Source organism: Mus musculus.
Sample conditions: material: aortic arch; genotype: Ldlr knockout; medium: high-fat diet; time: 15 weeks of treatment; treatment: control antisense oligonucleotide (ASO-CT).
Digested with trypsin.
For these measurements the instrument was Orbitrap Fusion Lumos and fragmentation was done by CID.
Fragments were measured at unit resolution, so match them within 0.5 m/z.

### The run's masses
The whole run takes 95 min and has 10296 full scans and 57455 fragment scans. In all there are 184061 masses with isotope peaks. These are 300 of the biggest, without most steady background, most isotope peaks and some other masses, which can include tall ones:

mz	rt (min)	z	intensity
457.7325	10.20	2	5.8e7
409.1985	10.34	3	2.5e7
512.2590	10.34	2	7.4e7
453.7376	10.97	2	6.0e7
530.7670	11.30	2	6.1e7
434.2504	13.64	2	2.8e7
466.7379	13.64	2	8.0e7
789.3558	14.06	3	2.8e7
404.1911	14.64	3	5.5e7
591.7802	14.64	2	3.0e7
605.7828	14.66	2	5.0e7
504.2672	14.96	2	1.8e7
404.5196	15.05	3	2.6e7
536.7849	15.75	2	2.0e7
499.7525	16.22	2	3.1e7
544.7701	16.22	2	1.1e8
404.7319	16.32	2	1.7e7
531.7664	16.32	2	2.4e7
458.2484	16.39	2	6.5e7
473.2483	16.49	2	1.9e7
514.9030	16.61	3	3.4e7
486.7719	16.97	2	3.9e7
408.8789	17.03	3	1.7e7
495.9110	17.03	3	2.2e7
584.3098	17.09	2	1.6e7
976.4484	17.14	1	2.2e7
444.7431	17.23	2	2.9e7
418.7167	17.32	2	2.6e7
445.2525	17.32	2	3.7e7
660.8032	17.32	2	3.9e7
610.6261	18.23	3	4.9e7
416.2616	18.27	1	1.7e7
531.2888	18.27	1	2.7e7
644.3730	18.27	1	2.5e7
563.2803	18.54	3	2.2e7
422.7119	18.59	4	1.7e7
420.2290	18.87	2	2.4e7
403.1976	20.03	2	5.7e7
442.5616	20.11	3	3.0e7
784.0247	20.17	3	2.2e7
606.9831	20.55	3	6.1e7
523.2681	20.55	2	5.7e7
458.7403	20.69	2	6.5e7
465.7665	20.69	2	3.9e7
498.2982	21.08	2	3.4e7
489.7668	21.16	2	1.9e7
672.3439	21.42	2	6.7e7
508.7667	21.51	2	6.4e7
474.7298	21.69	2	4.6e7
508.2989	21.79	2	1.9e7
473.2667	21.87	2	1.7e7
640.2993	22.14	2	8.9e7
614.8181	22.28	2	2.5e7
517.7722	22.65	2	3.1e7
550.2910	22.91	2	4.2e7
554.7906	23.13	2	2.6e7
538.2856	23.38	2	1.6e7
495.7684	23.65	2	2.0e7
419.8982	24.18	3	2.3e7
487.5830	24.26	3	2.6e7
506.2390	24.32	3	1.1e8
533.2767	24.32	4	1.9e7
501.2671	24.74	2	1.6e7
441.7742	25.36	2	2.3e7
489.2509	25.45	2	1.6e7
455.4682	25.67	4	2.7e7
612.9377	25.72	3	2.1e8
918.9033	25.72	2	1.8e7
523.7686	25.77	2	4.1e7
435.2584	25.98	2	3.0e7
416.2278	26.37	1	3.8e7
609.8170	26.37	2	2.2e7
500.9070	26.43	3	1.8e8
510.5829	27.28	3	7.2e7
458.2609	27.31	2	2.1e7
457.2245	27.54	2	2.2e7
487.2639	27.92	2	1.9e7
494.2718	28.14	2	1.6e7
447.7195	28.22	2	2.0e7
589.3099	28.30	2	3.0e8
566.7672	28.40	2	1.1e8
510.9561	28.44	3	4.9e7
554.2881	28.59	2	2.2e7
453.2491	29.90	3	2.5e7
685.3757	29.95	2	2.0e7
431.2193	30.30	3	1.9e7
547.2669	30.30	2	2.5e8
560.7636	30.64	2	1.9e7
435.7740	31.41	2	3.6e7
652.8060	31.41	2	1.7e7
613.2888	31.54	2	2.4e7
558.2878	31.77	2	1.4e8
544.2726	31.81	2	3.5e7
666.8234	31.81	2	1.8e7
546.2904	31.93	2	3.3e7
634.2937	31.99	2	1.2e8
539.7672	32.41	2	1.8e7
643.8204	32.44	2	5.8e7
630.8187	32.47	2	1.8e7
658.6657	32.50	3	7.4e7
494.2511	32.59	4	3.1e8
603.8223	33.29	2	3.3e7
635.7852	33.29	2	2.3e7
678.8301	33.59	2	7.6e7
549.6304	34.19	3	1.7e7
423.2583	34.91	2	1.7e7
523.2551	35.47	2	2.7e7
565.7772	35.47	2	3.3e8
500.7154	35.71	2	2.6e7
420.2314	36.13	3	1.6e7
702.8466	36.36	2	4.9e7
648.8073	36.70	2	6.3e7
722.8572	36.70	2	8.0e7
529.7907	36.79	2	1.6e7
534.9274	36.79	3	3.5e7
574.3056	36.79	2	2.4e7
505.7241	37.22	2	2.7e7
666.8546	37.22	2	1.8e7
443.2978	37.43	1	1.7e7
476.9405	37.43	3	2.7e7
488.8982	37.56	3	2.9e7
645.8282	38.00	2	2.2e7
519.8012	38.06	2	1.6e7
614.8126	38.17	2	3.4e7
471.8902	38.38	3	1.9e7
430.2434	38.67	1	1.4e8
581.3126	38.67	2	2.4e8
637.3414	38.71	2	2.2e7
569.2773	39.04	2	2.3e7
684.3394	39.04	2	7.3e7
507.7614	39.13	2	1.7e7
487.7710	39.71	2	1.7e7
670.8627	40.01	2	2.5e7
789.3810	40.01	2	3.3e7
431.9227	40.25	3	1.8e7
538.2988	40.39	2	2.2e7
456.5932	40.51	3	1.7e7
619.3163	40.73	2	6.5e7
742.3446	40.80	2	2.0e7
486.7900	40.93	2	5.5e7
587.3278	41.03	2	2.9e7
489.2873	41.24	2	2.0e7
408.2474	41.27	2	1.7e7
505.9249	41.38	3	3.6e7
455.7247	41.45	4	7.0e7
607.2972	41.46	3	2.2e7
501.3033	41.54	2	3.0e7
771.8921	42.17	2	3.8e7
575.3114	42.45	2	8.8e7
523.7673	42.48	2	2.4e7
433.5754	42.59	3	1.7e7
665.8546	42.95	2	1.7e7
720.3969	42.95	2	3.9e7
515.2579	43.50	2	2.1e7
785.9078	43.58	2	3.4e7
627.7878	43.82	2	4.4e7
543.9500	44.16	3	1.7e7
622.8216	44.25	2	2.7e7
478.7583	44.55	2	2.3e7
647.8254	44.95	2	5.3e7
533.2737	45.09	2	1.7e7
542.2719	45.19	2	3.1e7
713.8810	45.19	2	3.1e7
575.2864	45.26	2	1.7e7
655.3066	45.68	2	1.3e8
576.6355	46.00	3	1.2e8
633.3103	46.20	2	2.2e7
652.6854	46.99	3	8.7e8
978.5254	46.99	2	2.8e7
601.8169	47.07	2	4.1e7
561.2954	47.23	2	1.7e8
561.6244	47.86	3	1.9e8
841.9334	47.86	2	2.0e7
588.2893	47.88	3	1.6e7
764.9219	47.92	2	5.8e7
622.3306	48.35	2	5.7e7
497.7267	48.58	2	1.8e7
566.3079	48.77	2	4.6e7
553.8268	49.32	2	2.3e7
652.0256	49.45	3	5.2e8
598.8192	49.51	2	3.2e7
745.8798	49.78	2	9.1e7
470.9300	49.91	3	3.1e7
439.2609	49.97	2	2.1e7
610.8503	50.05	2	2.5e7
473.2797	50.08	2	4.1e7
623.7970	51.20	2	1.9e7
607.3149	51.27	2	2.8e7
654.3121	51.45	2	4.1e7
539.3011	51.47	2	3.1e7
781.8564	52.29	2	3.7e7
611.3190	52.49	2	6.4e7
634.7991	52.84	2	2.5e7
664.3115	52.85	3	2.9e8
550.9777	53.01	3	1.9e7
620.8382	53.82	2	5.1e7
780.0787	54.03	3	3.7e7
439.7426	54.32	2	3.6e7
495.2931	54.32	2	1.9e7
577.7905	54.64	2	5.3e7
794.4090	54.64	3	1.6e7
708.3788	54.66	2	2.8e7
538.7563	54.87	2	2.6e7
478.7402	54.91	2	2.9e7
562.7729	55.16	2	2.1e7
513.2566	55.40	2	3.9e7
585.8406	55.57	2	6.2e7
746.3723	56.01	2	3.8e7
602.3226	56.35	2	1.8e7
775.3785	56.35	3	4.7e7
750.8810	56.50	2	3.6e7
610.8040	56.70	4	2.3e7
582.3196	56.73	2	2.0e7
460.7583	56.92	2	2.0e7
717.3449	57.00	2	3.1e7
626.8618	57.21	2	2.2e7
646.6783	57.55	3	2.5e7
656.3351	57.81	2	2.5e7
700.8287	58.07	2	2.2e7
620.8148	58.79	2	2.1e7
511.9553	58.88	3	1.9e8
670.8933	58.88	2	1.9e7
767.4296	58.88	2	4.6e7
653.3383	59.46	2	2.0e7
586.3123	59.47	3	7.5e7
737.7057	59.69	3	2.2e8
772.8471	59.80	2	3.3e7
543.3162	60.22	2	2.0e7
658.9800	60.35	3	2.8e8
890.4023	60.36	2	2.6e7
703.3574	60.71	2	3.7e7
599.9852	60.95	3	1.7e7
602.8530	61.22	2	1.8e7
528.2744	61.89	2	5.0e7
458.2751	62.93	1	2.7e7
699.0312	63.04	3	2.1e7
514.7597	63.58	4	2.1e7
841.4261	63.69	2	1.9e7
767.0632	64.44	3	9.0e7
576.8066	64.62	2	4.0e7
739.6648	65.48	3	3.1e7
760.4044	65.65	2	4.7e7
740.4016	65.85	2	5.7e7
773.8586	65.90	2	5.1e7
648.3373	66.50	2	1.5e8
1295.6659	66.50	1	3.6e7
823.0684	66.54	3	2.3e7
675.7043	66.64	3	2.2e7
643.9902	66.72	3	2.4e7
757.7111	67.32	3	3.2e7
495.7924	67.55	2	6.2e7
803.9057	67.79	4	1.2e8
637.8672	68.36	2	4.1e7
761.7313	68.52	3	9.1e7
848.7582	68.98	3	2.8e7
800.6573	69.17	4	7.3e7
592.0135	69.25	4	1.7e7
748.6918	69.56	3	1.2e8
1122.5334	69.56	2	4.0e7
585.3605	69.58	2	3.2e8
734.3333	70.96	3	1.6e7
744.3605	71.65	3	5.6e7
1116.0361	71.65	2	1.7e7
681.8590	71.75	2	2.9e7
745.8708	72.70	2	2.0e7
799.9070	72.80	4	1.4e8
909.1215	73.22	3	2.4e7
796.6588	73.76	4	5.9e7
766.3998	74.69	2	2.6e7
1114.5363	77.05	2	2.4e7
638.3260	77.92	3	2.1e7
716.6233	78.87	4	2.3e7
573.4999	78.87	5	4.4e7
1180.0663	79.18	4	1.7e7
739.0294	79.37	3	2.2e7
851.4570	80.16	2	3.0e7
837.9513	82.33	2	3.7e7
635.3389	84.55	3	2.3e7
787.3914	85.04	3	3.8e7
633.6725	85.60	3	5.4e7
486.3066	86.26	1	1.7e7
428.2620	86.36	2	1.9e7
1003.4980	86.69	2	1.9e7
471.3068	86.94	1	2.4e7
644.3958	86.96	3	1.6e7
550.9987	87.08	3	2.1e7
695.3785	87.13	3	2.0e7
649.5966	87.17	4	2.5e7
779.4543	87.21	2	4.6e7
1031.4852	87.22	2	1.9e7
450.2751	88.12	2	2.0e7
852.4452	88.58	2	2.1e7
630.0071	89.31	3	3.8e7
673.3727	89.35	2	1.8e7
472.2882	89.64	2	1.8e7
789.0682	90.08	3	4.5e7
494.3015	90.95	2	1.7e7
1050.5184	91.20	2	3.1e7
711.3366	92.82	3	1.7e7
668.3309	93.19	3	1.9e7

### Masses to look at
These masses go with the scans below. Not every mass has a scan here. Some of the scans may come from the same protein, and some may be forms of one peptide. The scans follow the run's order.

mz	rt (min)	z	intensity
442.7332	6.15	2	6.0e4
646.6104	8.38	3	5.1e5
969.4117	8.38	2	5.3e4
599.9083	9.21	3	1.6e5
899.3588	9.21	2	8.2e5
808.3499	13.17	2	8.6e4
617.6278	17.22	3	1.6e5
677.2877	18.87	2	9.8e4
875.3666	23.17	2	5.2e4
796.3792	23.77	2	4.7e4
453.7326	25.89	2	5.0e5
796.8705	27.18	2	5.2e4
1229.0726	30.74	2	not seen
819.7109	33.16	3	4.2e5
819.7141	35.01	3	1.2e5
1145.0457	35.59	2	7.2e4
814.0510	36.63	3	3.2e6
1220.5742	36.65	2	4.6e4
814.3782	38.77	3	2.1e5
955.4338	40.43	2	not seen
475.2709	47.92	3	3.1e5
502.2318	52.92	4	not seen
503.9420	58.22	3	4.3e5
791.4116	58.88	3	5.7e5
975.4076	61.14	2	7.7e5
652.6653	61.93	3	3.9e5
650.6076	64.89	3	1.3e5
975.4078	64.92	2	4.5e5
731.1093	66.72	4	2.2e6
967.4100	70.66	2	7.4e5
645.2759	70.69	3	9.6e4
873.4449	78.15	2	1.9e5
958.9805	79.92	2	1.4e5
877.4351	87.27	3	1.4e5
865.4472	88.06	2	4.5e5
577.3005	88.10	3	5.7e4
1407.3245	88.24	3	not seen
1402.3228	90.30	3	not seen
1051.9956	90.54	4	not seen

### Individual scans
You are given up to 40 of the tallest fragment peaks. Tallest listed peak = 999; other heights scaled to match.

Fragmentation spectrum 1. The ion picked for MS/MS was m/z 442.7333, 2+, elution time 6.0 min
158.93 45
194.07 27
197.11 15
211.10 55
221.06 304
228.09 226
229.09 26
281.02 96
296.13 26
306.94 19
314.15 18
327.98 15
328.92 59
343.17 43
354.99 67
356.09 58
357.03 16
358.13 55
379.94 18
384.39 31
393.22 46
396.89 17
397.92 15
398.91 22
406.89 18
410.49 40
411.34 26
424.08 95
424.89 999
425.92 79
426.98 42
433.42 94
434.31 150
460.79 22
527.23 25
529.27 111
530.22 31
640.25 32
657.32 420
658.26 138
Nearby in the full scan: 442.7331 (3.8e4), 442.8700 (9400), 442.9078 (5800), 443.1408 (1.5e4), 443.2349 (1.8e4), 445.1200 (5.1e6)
Marked peaks: 358.13 [y4+] | 529.27 [y6+] | 657.32 [y7+] | 393.22 [y8++] | 228.09 [b2+] | 527.23 [b5+] | 640.25 [y7-NH3+] | 211.10 [b2-NH3+] | 433.42 [parent-H2O++] | 530.22 [y6+ 13C] | 658.26 [y7+ 13C]
Putative IDs:
  VQQGNPGGK (confidence 0.98)

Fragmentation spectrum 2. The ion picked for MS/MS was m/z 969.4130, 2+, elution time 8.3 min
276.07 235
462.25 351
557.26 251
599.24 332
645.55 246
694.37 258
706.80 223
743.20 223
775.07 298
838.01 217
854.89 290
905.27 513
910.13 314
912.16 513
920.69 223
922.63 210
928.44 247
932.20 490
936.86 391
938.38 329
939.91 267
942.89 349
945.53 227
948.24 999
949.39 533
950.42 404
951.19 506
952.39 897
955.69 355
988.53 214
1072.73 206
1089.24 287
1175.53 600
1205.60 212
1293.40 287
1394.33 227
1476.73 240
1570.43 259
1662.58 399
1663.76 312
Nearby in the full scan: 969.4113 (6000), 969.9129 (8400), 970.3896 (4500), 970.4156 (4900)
Marked peaks: 276.07 [y2+] | 462.25 [y4+] | 1293.40 [y12+] | 932.20 [b8+] | 1175.53 [b10+] | 1476.73 [b13+] | 1662.58 [b15+] | 1663.76 [b15+ 13C]
Putative IDs:
  RMQNDSAENETAEGEEK (confidence 0.90)

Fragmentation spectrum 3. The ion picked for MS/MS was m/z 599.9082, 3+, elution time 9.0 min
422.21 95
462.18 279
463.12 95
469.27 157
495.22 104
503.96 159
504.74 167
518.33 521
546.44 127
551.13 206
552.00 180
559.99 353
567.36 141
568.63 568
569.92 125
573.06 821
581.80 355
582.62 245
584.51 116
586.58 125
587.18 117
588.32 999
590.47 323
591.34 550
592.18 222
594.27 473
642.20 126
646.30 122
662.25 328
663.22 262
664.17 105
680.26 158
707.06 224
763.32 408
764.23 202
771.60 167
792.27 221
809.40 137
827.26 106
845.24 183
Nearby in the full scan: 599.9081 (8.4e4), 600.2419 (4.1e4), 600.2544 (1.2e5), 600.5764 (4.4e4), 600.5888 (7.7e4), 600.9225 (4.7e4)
Marked peaks: 462.18 [y4+] | 591.34 [y5+] | 662.25 [y6+] | 763.32 [y7+] | 503.96 [y9++] | 792.27 [b7+] | 518.33 [b9++] | 568.63 [b10++ or y10++] | 594.27 [parent-H2O+++] | 463.12 [y4+ 13C] | 764.23 [y7+ 13C]
Putative IDs:
  M[Oxidation]QNDSAENETAEGEEK (confidence 0.99)

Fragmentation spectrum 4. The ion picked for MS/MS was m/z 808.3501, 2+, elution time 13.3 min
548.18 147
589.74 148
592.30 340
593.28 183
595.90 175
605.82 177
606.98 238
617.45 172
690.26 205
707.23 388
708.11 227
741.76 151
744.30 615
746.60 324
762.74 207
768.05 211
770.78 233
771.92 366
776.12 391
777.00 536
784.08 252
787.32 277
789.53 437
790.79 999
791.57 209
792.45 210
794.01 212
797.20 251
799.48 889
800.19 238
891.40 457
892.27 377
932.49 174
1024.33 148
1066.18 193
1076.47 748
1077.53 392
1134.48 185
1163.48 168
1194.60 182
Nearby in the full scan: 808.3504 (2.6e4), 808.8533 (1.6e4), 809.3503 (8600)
Marked peaks: 592.30 [y5+] | 707.23 [y6+] | 891.40 [y8+] | 1076.47 [y10+] | 1163.48 [y11+] | 1024.33 [b10+] | 690.26 [y6-NH3+] | 787.32 [y7-NH3+] | 1194.60 [b12-H2O+] | 799.48 [parent-H2O++] | 708.11 [y6+ 13C] | 1077.53 [y10+ 13C]
Putative IDs:
  FGM[Oxidation]TSGQSPDTSEQK (confidence 0.90)

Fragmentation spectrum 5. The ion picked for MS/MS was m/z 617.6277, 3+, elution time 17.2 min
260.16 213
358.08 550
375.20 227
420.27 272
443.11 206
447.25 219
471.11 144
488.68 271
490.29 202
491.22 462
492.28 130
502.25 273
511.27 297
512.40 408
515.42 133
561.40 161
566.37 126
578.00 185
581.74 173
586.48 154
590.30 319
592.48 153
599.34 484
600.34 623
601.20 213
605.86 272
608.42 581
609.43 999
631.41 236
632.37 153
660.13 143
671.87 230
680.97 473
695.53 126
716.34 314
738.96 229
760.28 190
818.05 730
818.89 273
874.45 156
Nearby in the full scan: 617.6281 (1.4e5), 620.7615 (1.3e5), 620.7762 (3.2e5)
Marked peaks: 420.27 [y4+] | 491.22 [y5+] | 590.30 [y6+] | 581.74 [y12++] | 660.13 [y13++] | 695.53 [y14++] | 738.96 [y15++] | 818.05 [y17++] | 375.20 [b4+] | 631.41 [b13++] | 680.97 [b14++] | 716.34 [b15++] | 760.28 [b16++] | 671.87 [b14-H2O++] | 492.28 [y5+ 13C]
Putative IDs:
  SEGTSARPGSEAMVASSAR (confidence 0.99)

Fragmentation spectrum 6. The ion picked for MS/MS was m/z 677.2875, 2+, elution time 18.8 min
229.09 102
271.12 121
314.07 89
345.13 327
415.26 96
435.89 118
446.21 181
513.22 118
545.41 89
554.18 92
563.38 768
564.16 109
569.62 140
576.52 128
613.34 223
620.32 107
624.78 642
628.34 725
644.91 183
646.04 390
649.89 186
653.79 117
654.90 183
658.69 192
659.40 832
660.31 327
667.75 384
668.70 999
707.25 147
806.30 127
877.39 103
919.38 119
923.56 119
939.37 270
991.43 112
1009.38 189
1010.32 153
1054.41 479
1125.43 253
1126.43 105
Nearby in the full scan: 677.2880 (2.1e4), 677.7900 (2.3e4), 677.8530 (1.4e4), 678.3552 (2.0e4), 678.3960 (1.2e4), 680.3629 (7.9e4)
Marked peaks: 345.13 [y3+] | 446.21 [y4+] | 939.37 [y8+] | 1054.41 [y9+] | 1125.43 [y10+] | 563.38 [y10++] | 229.09 [b2+] | 415.26 [b4+] | 1009.38 [b9+] | 991.43 [b9-H2O+] | 668.70 [parent-H2O++] | 1010.32 [b9+ 13C] | 1126.43 [y10+ 13C]
Putative IDs:
  DIADGC[Carbamidomethyl]M[Oxidation]ETPTK (confidence 0.90)

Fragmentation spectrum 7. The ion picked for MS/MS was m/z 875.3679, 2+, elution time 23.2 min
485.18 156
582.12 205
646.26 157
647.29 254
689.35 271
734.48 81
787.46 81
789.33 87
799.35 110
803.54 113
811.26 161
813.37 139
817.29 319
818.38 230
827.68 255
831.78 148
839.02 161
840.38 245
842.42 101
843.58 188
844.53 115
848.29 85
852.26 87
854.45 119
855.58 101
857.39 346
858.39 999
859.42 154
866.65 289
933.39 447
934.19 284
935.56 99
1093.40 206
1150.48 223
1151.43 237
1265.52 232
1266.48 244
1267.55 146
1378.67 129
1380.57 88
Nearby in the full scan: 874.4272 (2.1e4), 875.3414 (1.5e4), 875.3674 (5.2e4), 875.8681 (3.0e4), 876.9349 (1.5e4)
Marked peaks: 933.39 [y8+] | 1093.40 [y9+] | 1150.48 [y10+] | 1265.52 [y11+] | 1378.67 [y12+] | 485.18 [b6+] | 817.29 [b9+] | 799.35 [b9-H2O+] | 789.33 [y15++ or a9+] | 934.19 [y8+ 13C]
Putative IDs:
  GDAGALDGC[Carbamidomethyl]PTQEDDTK (confidence 0.90)

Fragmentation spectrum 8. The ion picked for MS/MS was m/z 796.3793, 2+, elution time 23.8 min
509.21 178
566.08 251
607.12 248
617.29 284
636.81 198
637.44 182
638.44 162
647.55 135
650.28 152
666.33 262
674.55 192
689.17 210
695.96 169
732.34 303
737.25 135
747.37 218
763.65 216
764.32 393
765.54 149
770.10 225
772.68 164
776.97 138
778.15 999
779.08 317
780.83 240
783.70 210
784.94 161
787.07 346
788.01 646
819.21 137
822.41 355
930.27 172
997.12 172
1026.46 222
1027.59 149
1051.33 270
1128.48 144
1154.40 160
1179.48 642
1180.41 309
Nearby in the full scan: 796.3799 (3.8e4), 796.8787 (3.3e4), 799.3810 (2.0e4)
Marked peaks: 509.21 [y4+] | 566.08 [y5+] | 637.44 [y6+] | 822.41 [y8+] | 1051.33 [y10+] | 1179.48 [y12+] | 1026.46 [b11+] | 787.07 [parent-H2O++] | 1027.59 [b11+ 13C] | 1180.41 [y12+ 13C]
Putative IDs:
  VDVVGATQGQAGSC[Carbamidomethyl]SR (confidence 0.99)

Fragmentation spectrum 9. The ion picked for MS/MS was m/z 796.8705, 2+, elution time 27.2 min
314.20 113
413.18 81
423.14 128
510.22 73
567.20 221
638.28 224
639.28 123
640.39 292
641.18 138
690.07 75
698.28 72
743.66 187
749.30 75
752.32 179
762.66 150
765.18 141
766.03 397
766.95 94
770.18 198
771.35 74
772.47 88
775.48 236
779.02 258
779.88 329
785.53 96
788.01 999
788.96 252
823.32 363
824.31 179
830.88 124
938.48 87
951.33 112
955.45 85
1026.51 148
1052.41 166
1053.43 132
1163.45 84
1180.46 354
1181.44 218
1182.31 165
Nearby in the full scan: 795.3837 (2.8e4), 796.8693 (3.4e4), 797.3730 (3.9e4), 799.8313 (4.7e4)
Marked peaks: 423.14 [y3+] | 510.22 [y4+] | 567.20 [y5+] | 638.28 [y6+] | 823.32 [y8+] | 951.33 [y9+] | 1052.41 [y10+] | 1180.46 [y12+] | 640.39 [y13++] | 690.07 [y14++] | 314.20 [b3+] | 413.18 [b4+] | 955.45 [b10+] | 1026.51 [b11+] | 749.30 [y7-NH3+] | 1163.45 [y12-NH3+] | 752.32 [b8-H2O+] | 938.48 [b10-NH3+] | 788.01 [parent-H2O++] | 639.28 [y6+ 13C] | 824.31 [y8+ 13C] | 1053.43 [y10+ 13C] | 1181.44 [y12+ 13C]
Putative IDs:
  VDVVGATQGQAGSC[Carbamidomethyl]SR[Deamidated] (confidence 0.70)

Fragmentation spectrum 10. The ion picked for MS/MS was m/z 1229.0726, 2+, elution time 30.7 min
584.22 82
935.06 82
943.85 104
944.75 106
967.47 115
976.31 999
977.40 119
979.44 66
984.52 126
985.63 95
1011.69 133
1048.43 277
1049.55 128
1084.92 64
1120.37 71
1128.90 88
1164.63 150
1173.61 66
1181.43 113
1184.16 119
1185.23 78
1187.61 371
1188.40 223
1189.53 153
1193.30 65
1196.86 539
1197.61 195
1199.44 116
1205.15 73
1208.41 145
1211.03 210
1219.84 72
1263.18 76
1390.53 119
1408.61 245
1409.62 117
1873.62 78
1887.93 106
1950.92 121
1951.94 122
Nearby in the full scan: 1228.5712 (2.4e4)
Marked peaks: 584.22 [y6+] | 1048.43 [y10+] | 1950.92 [y19+] | 976.31 [y19++] | 1128.90 [y22++] | 1408.61 [b14+] | 1390.53 [b14-H2O+] | 1011.69 [y20++ or b11-H2O+] | 1219.84 [parent-H2O++] | 1049.55 [y10+ 13C] | 1409.62 [b14+ 13C] | 1951.94 [y19+ 13C]
Putative IDs:
  EAAYAPPASGNQNHP[Oxidation]GMYPVSGPK as its M+1 isotope (confidence 0.45)
  EAAYAPPASGNQNHPGM[Oxidation]YPVSGPK as its M+1 isotope (confidence 0.45)
The doubt is over which residue is modified.

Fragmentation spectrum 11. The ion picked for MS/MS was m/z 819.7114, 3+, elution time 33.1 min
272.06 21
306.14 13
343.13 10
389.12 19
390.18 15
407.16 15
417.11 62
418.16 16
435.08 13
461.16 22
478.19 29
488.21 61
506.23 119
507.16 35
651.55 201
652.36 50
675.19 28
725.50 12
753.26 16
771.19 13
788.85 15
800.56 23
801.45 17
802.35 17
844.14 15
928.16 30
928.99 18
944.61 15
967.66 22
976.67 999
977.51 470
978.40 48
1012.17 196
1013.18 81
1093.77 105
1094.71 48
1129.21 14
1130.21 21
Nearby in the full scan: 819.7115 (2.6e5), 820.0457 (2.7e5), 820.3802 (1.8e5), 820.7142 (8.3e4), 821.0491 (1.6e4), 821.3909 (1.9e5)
Marked peaks: 800.56 [y15++] | 928.16 [y18++] | 976.67 [y19++] | 651.55 [y19+++] | 1012.17 [y20++] | 675.19 [y20+++] | 1093.77 [y21++] | 272.06 [b3+] | 506.23 [b5+] | 967.66 [y19-H2O++] | 417.11 [b4-H2O+] | 488.21 [b5-H2O+] | 478.19 [a5+] | 418.16 [b4-H2O+ 13C] | 507.16 [b5+ 13C]
Putative IDs:
  EAAYAPPASGN[Deamidated]QNHPGM[Oxidation]YPVSGPK (confidence 0.20)
  EAAYAPPASGNQN[Deamidated]HPGM[Oxidation]YPVSGPK (confidence 0.20)
  EAAYAPPASGNQN[Deamidated]HP[Oxidation]GMYPVSGPK (confidence 0.20)
  EAAYAPPASGNQ[Deamidated]NHPGM[Oxidation]YPVSGPK (confidence 0.15)
The doubt is over which residue is modified.

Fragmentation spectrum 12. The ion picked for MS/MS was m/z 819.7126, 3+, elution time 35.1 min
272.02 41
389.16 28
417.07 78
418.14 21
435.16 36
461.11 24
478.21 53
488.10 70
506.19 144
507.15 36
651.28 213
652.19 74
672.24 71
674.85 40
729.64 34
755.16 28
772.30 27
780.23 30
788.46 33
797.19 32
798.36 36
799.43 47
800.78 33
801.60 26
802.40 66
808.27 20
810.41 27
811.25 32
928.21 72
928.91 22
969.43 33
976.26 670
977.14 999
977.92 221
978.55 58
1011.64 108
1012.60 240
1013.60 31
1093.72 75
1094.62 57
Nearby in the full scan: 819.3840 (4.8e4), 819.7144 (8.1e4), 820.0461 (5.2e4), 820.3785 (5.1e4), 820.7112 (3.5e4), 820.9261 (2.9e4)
Marked peaks: 976.26 [y19++] | 651.28 [y19+++] | 1011.64 [y20++] | 1093.72 [y21++] | 272.02 [b3+] | 435.16 [b4+] | 506.19 [b5+] | 417.07 [b4-H2O+] | 488.10 [b5-H2O+] | 418.14 [b4-H2O+ 13C] | 507.15 [b5+ 13C]
Putative IDs:
  EAAYAPPASGN[Deamidated]QNHPGM[Oxidation]YPVSGPK (confidence 0.30)
  EAAYAPPASGNQN[Deamidated]HPGM[Oxidation]YPVSGPK (confidence 0.20)
  EAAYAPPASGNQN[Deamidated]HP[Oxidation]GMYPVSGPK (confidence 0.15)
  EAAYAPPASGNQ[Deamidated]NHPGM[Oxidation]YPVSGPK (confidence 0.10)
The doubt is over which residue is modified.

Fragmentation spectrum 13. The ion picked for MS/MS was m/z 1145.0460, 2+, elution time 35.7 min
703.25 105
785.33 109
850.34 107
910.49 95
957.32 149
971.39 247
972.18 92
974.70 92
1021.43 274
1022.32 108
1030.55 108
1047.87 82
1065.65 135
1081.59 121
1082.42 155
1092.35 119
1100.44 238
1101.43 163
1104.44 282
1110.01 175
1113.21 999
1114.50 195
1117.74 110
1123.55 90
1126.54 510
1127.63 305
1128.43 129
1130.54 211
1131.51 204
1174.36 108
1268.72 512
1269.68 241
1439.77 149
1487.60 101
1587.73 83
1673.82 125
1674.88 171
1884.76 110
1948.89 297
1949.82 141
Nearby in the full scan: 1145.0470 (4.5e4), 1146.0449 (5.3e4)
Marked peaks: 785.33 [y7+] | 971.39 [y9+] | 1268.72 [y12+] | 1439.77 [y14+] | 1673.82 [y16+] | 703.25 [b6+] | 850.34 [b7+] | 1021.43 [b9+] | 1948.89 [b18+] | 1100.44 [b10-H2O+] | 1487.60 [b14-NH3+] | 1022.32 [b9+ 13C] | 1269.68 [y12+ 13C] | 1949.82 [b18+ 13C]
Putative IDs:
  M[Oxidation]ETTHSFGNPSISVSTQQPPK (confidence 0.90)

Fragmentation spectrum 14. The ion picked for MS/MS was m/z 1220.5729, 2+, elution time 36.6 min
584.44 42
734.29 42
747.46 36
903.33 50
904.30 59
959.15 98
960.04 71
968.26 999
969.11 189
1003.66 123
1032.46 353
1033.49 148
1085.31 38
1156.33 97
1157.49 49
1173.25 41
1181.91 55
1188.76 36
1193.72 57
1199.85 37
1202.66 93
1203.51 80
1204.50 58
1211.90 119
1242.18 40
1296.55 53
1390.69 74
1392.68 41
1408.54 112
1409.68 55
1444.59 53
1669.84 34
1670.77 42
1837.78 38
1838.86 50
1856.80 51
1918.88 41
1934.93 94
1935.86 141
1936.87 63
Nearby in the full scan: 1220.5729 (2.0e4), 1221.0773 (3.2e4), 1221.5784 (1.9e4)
Marked peaks: 584.44 [y6+] | 747.46 [y7+] | 1032.46 [y10+] | 1669.84 [y16+] | 1837.78 [y18+] | 1934.93 [y19+] | 968.26 [y19++] | 1003.66 [y20++] | 1085.31 [y21++] | 1156.33 [y23++] | 1408.54 [b14+] | 1856.80 [b18+] | 959.15 [y19-H2O++] | 1390.69 [b14-H2O+] | 1838.86 [b18-H2O+] | 1935.86 [b19-H2O+] | 1033.49 [y10+ 13C] | 1409.68 [b14+ 13C] | 1670.77 [y16+ 13C]
Putative IDs:
  EAAYAPPASGNQNHPGMYPVSGPK (confidence 0.90)

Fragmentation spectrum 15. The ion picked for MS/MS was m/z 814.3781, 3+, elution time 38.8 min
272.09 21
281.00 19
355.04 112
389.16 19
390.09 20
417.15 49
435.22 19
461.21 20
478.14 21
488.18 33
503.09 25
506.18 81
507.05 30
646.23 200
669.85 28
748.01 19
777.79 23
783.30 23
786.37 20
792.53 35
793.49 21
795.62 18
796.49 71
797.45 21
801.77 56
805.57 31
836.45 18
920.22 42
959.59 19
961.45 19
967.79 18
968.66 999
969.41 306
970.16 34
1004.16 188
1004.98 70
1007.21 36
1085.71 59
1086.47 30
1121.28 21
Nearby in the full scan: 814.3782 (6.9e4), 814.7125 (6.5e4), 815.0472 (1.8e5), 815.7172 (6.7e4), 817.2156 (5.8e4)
Marked peaks: 792.53 [y15++] | 968.66 [y19++] | 646.23 [y19+++] | 1004.16 [y20++] | 669.85 [y20+++] | 1085.71 [y21++] | 1121.28 [y22++] | 272.09 [b3+] | 435.22 [b4+] | 506.18 [b5+] | 417.15 [b4-H2O+] | 488.18 [b5-H2O+] | 507.05 [b5+ 13C]
Putative IDs:
  EAAYAPPASGNQN[Deamidated]HPGMYPVSGPK (confidence 0.30)
  EAAYAPPASGN[Deamidated]QNHPGMYPVSGPK (confidence 0.30)
  EAAYAPPASGNQ[Deamidated]NHPGMYPVSGPK (confidence 0.20)
The doubt is over which residue is modified.

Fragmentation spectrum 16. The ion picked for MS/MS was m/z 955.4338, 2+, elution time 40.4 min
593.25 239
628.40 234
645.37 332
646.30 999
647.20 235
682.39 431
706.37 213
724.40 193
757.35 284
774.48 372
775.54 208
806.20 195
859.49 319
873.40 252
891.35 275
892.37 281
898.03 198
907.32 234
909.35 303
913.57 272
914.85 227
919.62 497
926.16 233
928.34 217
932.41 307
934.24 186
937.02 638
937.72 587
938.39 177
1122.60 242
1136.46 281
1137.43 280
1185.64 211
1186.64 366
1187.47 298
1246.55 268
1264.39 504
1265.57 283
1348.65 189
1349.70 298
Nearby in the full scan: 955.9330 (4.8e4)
Marked peaks: 646.30 [y5+] | 774.48 [y6+] | 873.40 [y7+] | 1186.64 [y10+] | 1349.70 [y11+] | 724.40 [b7+] | 909.35 [b9+] | 1136.46 [b11+] | 1264.39 [b12+] | 757.35 [y6-NH3+] | 706.37 [b7-H2O+] | 891.35 [b9-H2O+] | 892.37 [b9-NH3+] | 1246.55 [b12-H2O+] | 647.20 [y5+ 13C] | 775.54 [y6+ 13C] | 1187.47 [y10+ 13C] | 1265.57 [b12+ 13C]
Putative IDs:
  SEGDTAYGQQVQPN[Deamidated]TWK (confidence 0.80)

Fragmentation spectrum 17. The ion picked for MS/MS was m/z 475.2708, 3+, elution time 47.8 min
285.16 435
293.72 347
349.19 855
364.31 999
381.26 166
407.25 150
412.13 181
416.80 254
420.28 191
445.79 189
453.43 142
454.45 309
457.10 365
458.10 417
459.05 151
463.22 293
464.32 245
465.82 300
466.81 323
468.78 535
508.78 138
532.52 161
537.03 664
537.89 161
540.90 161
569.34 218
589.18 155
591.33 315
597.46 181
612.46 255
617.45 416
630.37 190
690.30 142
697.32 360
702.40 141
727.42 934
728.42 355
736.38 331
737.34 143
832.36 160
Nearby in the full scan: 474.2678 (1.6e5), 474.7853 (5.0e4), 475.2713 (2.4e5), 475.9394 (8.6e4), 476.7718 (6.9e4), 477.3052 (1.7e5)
Marked peaks: 420.28 [y4+] | 630.37 [y6+] | 727.42 [y7+] | 364.31 [y7++] | 540.90 [y10++] | 597.46 [y11++] | 569.34 [b5+] | 697.32 [b6+] | 349.19 [b6++] | 728.42 [y7+ 13C]
Putative IDs:
  MVIPQQPPLTATK (confidence 0.99)

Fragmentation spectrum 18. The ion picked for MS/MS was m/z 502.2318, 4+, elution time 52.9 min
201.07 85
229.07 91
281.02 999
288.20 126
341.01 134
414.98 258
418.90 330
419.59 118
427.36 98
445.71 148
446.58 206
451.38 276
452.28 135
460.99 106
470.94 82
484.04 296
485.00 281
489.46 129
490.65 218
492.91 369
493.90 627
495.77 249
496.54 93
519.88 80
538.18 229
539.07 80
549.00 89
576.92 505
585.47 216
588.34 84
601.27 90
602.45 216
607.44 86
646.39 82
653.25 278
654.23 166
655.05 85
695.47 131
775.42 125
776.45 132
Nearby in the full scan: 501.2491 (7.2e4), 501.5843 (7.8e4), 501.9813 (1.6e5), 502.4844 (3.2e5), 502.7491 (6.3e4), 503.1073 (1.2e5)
Marked peaks: nothing assigned
Putative IDs: no confident match

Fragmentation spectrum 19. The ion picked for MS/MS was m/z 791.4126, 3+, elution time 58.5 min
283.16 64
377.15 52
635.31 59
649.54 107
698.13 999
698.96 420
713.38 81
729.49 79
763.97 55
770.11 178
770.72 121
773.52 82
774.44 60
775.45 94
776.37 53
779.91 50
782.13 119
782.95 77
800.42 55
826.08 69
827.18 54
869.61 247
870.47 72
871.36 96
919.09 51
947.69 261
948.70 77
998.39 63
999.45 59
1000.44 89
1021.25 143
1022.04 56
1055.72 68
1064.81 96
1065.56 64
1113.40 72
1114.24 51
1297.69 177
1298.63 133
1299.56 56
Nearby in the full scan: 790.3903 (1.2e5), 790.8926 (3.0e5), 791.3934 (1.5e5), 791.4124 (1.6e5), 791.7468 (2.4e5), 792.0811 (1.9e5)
Marked peaks: 713.38 [y7+] | 800.42 [y8+] | 871.36 [y9+] | 1000.44 [y10+] | 1297.69 [y13+] | 649.54 [y13++] | 826.08 [y17++] | 869.61 [y18++] | 919.09 [y19++] | 947.69 [y20++] | 1021.25 [y21++] | 635.31 [b6+] | 775.45 [b8-H2O+] | 1064.81 [y22++ or b22++] | 776.37 [b8-H2O+ 13C] | 1298.63 [y13+ 13C]
Putative IDs:
  M[Oxidation]PSFGVSAPGKPSLEASLEVGAPK (confidence 0.99)

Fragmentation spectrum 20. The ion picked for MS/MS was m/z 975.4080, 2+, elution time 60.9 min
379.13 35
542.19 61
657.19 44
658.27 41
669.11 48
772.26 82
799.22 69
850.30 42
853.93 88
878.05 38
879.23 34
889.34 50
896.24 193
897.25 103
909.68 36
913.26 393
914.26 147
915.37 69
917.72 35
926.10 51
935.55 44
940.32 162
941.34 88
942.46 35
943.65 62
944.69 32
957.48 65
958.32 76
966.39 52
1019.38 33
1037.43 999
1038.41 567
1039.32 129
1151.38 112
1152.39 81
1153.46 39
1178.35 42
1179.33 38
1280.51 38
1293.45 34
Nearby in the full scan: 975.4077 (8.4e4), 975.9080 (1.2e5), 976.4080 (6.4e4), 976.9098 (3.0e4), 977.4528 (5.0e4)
Marked peaks: 379.13 [y3+] | 542.19 [y4+] | 657.19 [y5+] | 772.26 [y6+] | 940.32 [y8+] | 1037.43 [y9+] | 1151.38 [y10+] | 1280.51 [y11+] | 799.22 [b6+] | 913.26 [b7+] | 1178.35 [b10+] | 1293.45 [b11+] | 1019.38 [y9-H2O+] | 896.24 [b7-NH3+] | 966.39 [parent-H2O++] | 897.25 [b7-NH3+ 13C] | 914.26 [b7+ 13C] | 941.34 [y8+ 13C] | 1038.41 [y9+ 13C] | 1152.39 [y10+ 13C] | 1179.33 [b10+ 13C]
Putative IDs:
  MLYDM[Oxidation]ENPPADDYFGR (confidence 0.80)
  M[Oxidation]LYDMENPPADDYFGR (confidence 0.20)
The doubt is over which residue is modified.

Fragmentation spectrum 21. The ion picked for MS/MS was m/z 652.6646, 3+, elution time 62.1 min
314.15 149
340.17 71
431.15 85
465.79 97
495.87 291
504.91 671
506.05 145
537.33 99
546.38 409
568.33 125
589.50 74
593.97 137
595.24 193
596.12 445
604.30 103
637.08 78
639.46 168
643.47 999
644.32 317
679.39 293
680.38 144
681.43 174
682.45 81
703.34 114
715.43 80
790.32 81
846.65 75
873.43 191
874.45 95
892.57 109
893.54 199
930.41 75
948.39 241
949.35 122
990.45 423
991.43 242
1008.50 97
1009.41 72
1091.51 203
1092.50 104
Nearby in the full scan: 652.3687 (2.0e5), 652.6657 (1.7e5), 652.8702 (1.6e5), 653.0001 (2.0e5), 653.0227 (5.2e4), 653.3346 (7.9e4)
Marked peaks: 1008.50 [y9+] | 504.91 [y9++] | 846.65 [y16++] | 790.32 [b7+] | 948.39 [b9+] | 930.41 [b9-H2O+] | 465.79 [b9-H2O++] | 949.35 [b9+ 13C] | 1009.41 [y9+ 13C]
Putative IDs:
  TYITDPVSAPC[Carbamidomethyl]APPLQ[Deamidated]PK (confidence 0.30)

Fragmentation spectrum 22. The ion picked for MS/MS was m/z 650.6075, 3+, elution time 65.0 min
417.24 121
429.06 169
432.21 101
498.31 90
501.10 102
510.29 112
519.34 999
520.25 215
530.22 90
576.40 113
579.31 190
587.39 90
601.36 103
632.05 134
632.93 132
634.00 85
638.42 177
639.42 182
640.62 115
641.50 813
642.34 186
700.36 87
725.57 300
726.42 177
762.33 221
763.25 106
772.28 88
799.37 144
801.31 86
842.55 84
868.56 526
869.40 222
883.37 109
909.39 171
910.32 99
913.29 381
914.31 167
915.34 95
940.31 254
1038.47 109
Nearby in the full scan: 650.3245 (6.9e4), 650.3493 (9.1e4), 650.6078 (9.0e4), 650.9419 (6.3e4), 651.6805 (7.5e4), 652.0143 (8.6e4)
Marked peaks: 772.28 [y6+] | 940.31 [y8+] | 519.34 [y9++] | 576.40 [y10++] | 799.37 [b6+] | 913.29 [b7+] | 638.42 [b11-H2O++] | 914.31 [b7+ 13C]
Putative IDs:
  MLYDM[Oxidation]ENPPADDYFGR (confidence 0.50)
  M[Oxidation]LYDMENPPADDYFGR (confidence 0.40)
The doubt is over which residue is modified.

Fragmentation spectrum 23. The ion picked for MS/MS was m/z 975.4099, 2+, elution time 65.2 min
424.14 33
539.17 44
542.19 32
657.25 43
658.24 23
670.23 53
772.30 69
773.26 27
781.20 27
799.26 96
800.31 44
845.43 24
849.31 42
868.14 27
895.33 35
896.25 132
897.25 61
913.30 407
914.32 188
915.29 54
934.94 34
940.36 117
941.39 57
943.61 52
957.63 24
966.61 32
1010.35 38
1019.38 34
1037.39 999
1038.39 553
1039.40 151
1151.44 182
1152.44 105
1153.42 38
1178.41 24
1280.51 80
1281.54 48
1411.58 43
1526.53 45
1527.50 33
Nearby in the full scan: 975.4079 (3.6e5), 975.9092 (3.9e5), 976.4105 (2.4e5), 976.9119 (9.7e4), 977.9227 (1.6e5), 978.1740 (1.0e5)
Marked peaks: 542.19 [y4+] | 657.25 [y5+] | 772.30 [y6+] | 940.36 [y8+] | 1037.39 [y9+] | 1151.44 [y10+] | 1280.51 [y11+] | 1411.58 [y12+] | 1526.53 [y13+] | 845.43 [y14++] | 424.14 [b3+] | 539.17 [b4+] | 670.23 [b5+] | 799.26 [b6+] | 913.30 [b7+] | 1010.35 [b8+] | 1178.41 [b10+] | 1019.38 [y9-H2O+] | 781.20 [b6-H2O+] | 895.33 [b7-H2O+] | 896.25 [b7-NH3+] | 658.24 [y5+ 13C] | 773.26 [y6+ 13C] | 800.31 [b6+ 13C] | 897.25 [b7-NH3+ 13C] | 914.32 [b7+ 13C] | 941.39 [y8+ 13C] | 1038.39 [y9+ 13C] | 1152.44 [y10+ 13C] | 1281.54 [y11+ 13C] | 1527.50 [y13+ 13C]
Putative IDs:
  M[Oxidation]LYDMENPPADDYFGR (confidence 0.99)

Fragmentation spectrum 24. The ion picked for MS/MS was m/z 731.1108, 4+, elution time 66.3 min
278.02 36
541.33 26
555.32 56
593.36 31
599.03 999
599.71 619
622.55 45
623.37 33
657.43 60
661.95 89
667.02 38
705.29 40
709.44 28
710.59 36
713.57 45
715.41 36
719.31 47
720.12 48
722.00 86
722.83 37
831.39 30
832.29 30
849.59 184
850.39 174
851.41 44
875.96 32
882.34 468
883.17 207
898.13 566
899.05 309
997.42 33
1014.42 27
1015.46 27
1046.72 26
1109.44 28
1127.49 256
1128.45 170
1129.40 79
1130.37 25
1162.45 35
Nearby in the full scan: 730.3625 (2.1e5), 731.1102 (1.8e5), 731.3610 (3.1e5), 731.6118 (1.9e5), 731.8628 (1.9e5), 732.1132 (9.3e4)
Marked peaks: 849.59 [y14++] | 898.13 [y15++] | 599.03 [y15+++] | 1046.72 [y18++] | 882.34 [y24+++] | 278.02 [b3+] | 1014.42 [b11+] | 1127.49 [b12+] | 715.41 [b8-H2O+] | 1109.44 [b12-H2O+] | 1128.45 [b12+ 13C]
Putative IDs:
  GGYPGPM[Oxidation]GPPSIPPSFRPEDELEHLTK (confidence 0.60)

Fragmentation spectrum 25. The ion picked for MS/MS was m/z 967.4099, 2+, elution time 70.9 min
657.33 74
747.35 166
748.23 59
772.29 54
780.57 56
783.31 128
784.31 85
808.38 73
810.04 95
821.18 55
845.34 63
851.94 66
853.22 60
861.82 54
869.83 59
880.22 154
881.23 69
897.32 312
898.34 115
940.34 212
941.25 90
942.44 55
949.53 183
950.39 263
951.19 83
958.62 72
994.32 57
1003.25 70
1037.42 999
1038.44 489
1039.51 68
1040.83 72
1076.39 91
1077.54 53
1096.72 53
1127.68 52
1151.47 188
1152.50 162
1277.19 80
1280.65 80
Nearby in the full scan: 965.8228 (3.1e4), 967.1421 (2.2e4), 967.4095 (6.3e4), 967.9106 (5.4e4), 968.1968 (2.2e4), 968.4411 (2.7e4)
Against scan 23, this peptide measures about 16.00 Da lighter. Recurring here: scan 23's y5+, y6+, y8+, y9+, y10+, y11+ and y14++. Moved by the same mass: scan 23's b6+ to 783.31, b7+ to 897.32, b8+ to 994.32.
Marked peaks: 657.33 [y5+] | 772.29 [y6+] | 940.34 [y8+] | 1037.42 [y9+] | 1151.47 [y10+] | 1280.65 [y11+] | 845.34 [y14++] | 783.31 [b6+] | 897.32 [b7+] | 994.32 [b8+] | 880.22 [b7-NH3+] | 881.23 [b7-NH3+ 13C] | 898.34 [b7+ 13C] | 941.25 [y8+ 13C] | 1038.44 [y9+ 13C] | 1152.50 [y10+ 13C]
Putative IDs:
  MLYDMENPPADDYFGR (confidence 0.90)

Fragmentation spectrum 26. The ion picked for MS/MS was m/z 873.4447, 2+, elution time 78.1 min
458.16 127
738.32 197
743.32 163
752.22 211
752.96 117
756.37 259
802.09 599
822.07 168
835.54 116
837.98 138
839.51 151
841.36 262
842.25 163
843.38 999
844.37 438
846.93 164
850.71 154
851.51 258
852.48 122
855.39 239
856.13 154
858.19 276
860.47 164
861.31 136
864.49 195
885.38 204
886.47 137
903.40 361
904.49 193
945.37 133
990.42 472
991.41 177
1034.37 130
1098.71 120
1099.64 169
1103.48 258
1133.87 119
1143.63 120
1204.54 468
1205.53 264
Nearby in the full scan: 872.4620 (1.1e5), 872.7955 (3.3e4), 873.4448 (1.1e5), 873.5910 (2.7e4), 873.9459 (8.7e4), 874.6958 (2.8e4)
Marked peaks: 843.38 [y8+] | 990.42 [y9+] | 1103.48 [y10+] | 1204.54 [y11+] | 756.37 [b6+] | 903.40 [b7+] | 738.32 [b6-H2O+] | 885.38 [b7-H2O+] | 864.49 [parent-H2O++] | 844.37 [y8+ 13C] | 886.47 [b7-H2O+ 13C] | 904.49 [b7+ 13C] | 991.41 [y9+ 13C] | 1205.53 [y11+ 13C]
Putative IDs:
  LEWLTLM[Oxidation]PDAANLDK (confidence 0.90)

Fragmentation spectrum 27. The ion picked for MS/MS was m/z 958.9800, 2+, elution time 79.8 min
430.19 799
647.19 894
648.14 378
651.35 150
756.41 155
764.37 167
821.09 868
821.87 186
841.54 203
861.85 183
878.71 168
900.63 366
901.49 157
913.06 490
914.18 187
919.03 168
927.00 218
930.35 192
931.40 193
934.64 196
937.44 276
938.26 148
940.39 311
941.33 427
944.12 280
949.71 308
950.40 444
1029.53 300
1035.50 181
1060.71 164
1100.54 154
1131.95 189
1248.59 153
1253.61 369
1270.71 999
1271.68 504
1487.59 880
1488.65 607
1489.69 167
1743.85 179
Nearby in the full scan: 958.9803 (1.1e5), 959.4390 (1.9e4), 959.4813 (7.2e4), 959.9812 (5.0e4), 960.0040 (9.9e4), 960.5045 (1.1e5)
Marked peaks: nothing assigned
Putative IDs: no reliable match

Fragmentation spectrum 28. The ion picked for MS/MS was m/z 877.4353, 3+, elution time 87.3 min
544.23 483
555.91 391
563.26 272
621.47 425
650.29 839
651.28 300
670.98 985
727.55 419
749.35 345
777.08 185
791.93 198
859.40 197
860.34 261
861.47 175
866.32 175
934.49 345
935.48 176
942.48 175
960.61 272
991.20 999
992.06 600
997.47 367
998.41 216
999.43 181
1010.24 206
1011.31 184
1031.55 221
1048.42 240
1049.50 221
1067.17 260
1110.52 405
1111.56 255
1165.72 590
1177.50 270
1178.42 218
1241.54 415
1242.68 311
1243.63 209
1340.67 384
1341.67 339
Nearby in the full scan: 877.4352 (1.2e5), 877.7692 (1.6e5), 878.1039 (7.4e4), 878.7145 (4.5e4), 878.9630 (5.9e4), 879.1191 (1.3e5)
Marked peaks: 563.26 [y5+] | 650.29 [y6+] | 749.35 [y7+] | 934.49 [y9+] | 1048.42 [y10+] | 1177.50 [y11+] | 997.47 [b9+] | 1110.52 [b10+] | 1241.54 [b11+] | 1340.67 [b12+] | 670.98 [b12++] | 727.55 [b13++] | 791.93 [b14++] | 991.20 [b18++] | 859.40 [y8-H2O+] | 860.34 [y8-NH3+] | 1031.55 [y19++ or y10-NH3+] | 651.28 [y6+ 13C] | 861.47 [y8-NH3+ 13C] | 935.48 [y9+ 13C] | 998.41 [b9+ 13C] | 1111.56 [b10+ 13C] | 1178.42 [y11+ 13C] | 1341.67 [b12+ 13C]
Putative IDs:
  TPEIQEEAVLMVLENGQVSAEESK (confidence 0.90)

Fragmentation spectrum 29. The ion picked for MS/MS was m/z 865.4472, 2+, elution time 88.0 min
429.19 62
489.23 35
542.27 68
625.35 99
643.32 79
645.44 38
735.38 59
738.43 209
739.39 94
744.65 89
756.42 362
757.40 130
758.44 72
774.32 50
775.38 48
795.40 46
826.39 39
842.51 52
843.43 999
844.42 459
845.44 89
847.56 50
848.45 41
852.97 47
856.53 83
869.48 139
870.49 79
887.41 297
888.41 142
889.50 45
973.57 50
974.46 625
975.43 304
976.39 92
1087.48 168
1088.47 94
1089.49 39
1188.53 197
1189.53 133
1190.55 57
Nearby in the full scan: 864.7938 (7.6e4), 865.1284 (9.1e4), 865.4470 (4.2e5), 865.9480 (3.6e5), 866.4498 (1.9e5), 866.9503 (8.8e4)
Compared with scan 26, this peptide measures about 16.00 Da lighter. Recurring here: that scan's b6+ and y8+. Shifted by that mass: that scan's b7+ to 887.41, y9+ to 974.46, y10+ to 1087.48, y11+ to 1188.53.
Marked peaks: 489.23 [y4+] | 843.43 [y8+] | 974.46 [y9+] | 1087.48 [y10+] | 1188.53 [y11+] | 744.65 [y13++] | 429.19 [b3+] | 643.32 [b5+] | 756.42 [b6+] | 887.41 [b7+] | 826.39 [y8-NH3+] | 625.35 [b5-H2O+] | 738.43 [b6-H2O+] | 869.48 [b7-H2O+] | 856.53 [parent-H2O++] | 739.39 [b6-H2O+ 13C] | 757.40 [b6+ 13C] | 844.42 [y8+ 13C] | 870.49 [b7-H2O+ 13C] | 888.41 [b7+ 13C] | 975.43 [y9+ 13C] | 1088.47 [y10+ 13C] | 1189.53 [y11+ 13C]
Putative IDs:
  LEWLTLMPDAANLDK (confidence 0.99)

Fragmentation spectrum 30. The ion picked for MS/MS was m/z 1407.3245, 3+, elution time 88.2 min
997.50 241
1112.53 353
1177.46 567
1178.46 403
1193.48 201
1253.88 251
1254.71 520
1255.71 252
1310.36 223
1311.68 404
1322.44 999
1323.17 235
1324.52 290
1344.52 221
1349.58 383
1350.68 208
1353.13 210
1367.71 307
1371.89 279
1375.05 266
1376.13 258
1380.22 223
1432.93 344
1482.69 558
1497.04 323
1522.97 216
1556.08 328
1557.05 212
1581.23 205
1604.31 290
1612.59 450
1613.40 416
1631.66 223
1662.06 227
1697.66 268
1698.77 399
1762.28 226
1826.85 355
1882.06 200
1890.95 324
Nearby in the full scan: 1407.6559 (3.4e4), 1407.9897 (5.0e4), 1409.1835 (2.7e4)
Marked peaks: 1177.46 [y10+] | 1349.58 [y12+] | 1253.88 [y23++] | 1311.68 [y24++] | 1432.93 [y26++] | 1556.08 [y28++] | 1612.59 [y29++] | 1662.06 [y30++] | 1697.66 [y31++] | 1762.28 [y32++] | 997.50 [b9+] | 1371.89 [b25++] | 1178.46 [y10+ 13C] | 1350.68 [y12+ 13C]
Putative IDs:
  TPEIQEEAVLM[Oxidation]VLEN[Deamidated]GQVSAEESKIEGDGEQDMEEIAR (confidence 0.25)
  TPEIQEEAVLM[Oxidation]VLENGQVSAEESKIEGDGEQ[Deamidated]DMEEIAR (confidence 0.10)
The doubt is over which residue is modified.

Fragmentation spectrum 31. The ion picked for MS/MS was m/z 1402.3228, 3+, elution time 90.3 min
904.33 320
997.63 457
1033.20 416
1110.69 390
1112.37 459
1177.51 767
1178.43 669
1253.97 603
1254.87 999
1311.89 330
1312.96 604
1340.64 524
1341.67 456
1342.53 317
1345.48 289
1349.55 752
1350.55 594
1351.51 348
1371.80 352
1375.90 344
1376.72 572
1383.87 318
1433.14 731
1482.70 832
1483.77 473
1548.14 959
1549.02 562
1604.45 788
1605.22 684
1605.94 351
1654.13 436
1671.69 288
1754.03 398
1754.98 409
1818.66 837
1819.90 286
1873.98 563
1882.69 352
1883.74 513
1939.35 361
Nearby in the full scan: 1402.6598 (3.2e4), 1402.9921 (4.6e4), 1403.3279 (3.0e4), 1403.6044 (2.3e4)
Marked peaks: 1177.51 [y10+] | 1349.55 [y12+] | 1112.37 [y20++] | 1253.97 [y23++] | 1311.89 [y24++] | 1375.90 [y25++] | 1548.14 [y28++] | 1604.45 [y29++] | 1654.13 [y30++] | 1754.03 [y32++] | 1818.66 [y33++] | 1882.69 [y34++] | 1939.35 [y35++] | 1110.69 [b10+] | 1340.64 [b12+] | 1671.69 [b31++] | 1178.43 [y10+ 13C] | 1341.67 [b12+ 13C] | 1350.55 [y12+ 13C]
Putative IDs:
  TPEIQEEAVLMVLEN[Deamidated]GQVSAEESKIEGDGEQDMEEIAR as its M+1 isotope (confidence 0.80)
  TPEIQEEAVLMVLENGQVSAEESKIEGDGEQ[Deamidated]DMEEIAR as its M+1 isotope (confidence 0.05)

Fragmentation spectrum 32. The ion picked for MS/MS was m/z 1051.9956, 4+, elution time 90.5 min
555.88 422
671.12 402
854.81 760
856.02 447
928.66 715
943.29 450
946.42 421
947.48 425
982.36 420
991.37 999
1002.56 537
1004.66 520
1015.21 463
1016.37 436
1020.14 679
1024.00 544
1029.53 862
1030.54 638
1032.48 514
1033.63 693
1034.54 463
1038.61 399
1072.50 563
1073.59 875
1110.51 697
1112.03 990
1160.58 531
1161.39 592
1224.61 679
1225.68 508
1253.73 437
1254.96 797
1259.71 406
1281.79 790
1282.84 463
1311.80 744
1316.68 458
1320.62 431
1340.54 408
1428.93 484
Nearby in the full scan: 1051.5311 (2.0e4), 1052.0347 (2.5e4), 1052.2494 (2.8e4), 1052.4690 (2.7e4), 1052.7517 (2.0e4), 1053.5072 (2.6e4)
Marked peaks: 991.37 [y8+] | 1112.03 [y20++] | 1161.39 [y21++] | 1311.80 [y24++] | 1032.48 [y28+++] | 1110.51 [b10+] | 1340.54 [b12+]
Putative IDs:
  TPEIQEEAVLMVLEN[Deamidated]GQVSAEESKIEGDGEQDMEEIAR as its M+1 isotope (confidence 0.70)
  TPEIQEEAVLMVLENGQVSAEESKIEGDGEQDMEEIAR as its M+2 isotope (confidence 0.15)
The extra dalton could be deamidation or an isotope peak.

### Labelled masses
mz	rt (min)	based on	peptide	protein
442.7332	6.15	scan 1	VQQGNPGGK	Lpp
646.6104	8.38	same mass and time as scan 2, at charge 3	RMQNDSAENETAEGEEK	Cald1
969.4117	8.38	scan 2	RMQNDSAENETAEGEEK	Cald1
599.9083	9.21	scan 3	M[Oxidation]QNDSAENETAEGEEK	Cald1
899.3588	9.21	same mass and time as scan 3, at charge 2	M[Oxidation]QNDSAENETAEGEEK	Cald1
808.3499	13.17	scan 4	FGM[Oxidation]TSGQSPDTSEQK	Ahnak2
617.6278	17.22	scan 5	SEGTSARPGSEAMVASSAR	Ahnak2
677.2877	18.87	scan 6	DIADGC[Carbamidomethyl]M[Oxidation]ETPTK	Ahnak2
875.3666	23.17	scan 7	GDAGALDGC[Carbamidomethyl]PTQEDDTK	Ahnak2
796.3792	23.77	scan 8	VDVVGATQGQAGSC[Carbamidomethyl]SR	Eif4b
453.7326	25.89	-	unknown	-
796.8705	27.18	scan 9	VDVVGATQGQAGSC[Carbamidomethyl]SR[Deamidated] (uncertain)	Eif4b, if the peptide is right
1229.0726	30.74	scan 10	EAAYAPPASGNQNHP[Oxidation]GMYPVSGPK as its M+1 isotope (site uncertain)	Lpp
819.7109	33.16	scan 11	EAAYAPPASGN[Deamidated]QNHPGM[Oxidation]YPVSGPK (only a guess)	Lpp, if the peptide is right
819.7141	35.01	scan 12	EAAYAPPASGN[Deamidated]QNHPGM[Oxidation]YPVSGPK (only a guess)	Lpp, if the peptide is right
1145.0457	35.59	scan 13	M[Oxidation]ETTHSFGNPSISVSTQQPPK	Lpp
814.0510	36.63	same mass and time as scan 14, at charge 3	EAAYAPPASGNQNHPGMYPVSGPK	Lpp
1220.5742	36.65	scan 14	EAAYAPPASGNQNHPGMYPVSGPK	Lpp
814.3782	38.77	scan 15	EAAYAPPASGNQN[Deamidated]HPGMYPVSGPK (only a guess)	Lpp, if the peptide is right
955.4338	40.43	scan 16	SEGDTAYGQQVQPN[Deamidated]TWK (uncertain)	Lpp, if the peptide is right
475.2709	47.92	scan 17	MVIPQQPPLTATK	Lpp
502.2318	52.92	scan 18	unknown	-
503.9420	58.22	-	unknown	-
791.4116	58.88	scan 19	M[Oxidation]PSFGVSAPGKPSLEASLEVGAPK	Ahnak2
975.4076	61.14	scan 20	MLYDM[Oxidation]ENPPADDYFGR (site uncertain)	Lpp
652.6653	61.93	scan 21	TYITDPVSAPC[Carbamidomethyl]APPLQ[Deamidated]PK (only a guess)	Lpp, if the peptide is right
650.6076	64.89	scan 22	MLYDM[Oxidation]ENPPADDYFGR (site uncertain)	Lpp
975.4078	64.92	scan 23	M[Oxidation]LYDMENPPADDYFGR	Lpp
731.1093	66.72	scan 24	GGYPGPM[Oxidation]GPPSIPPSFRPEDELEHLTK (uncertain)	Lpp, if the peptide is right
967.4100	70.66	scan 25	MLYDMENPPADDYFGR	Lpp
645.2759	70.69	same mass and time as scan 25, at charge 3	MLYDMENPPADDYFGR	Lpp
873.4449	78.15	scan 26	LEWLTLM[Oxidation]PDAANLDK	Esyt2
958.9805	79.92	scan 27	unknown	-
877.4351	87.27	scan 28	TPEIQEEAVLMVLENGQVSAEESK	Cald1
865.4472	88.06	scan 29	LEWLTLMPDAANLDK	Esyt2
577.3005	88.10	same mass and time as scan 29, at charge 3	LEWLTLMPDAANLDK	Esyt2
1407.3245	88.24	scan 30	TPEIQEEAVLM[Oxidation]VLEN[Deamidated]GQVSAEESKIEGDGEQDMEEIAR (only a guess)	Cald1, if the peptide is right
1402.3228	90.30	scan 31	TPEIQEEAVLMVLEN[Deamidated]GQVSAEESKIEGDGEQDMEEIAR as its M+1 isotope (uncertain)	Cald1
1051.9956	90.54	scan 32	TPEIQEEAVLMVLEN[Deamidated]GQVSAEESKIEGDGEQDMEEIAR as its M+1 isotope (uncertain)	Cald1

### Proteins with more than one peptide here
- Scans 1, 10, 13, 14, 17, 20, 22, 23 and 25: 5 peptides of Lipoma-preferred partner homolog (Lpp, Q8BFW7). These scans cover residues 23-43, 101-109, 165-177, 330-353 and 401-416 of its 613 residues. Scans 11, 12, 15, 16, 21 and 24 may belong here too.
- Scans 2, 3, 28, 31 and 32: 4 peptides of Caldesmon 1 (Cald1, E9QA15). These scans cover residues 136-152 and 214-251 of its 768 residues. Scan 30 may belong here too.
- Scans 4, 5, 6, 7 and 19: 5 peptides of AHNAK nucleoprotein 2 (Ahnak2, A0A7N9VR94). These scans cover residues 213-224, 319-333, 342-358, 501-524 and 3460-3478 of its 3501 residues.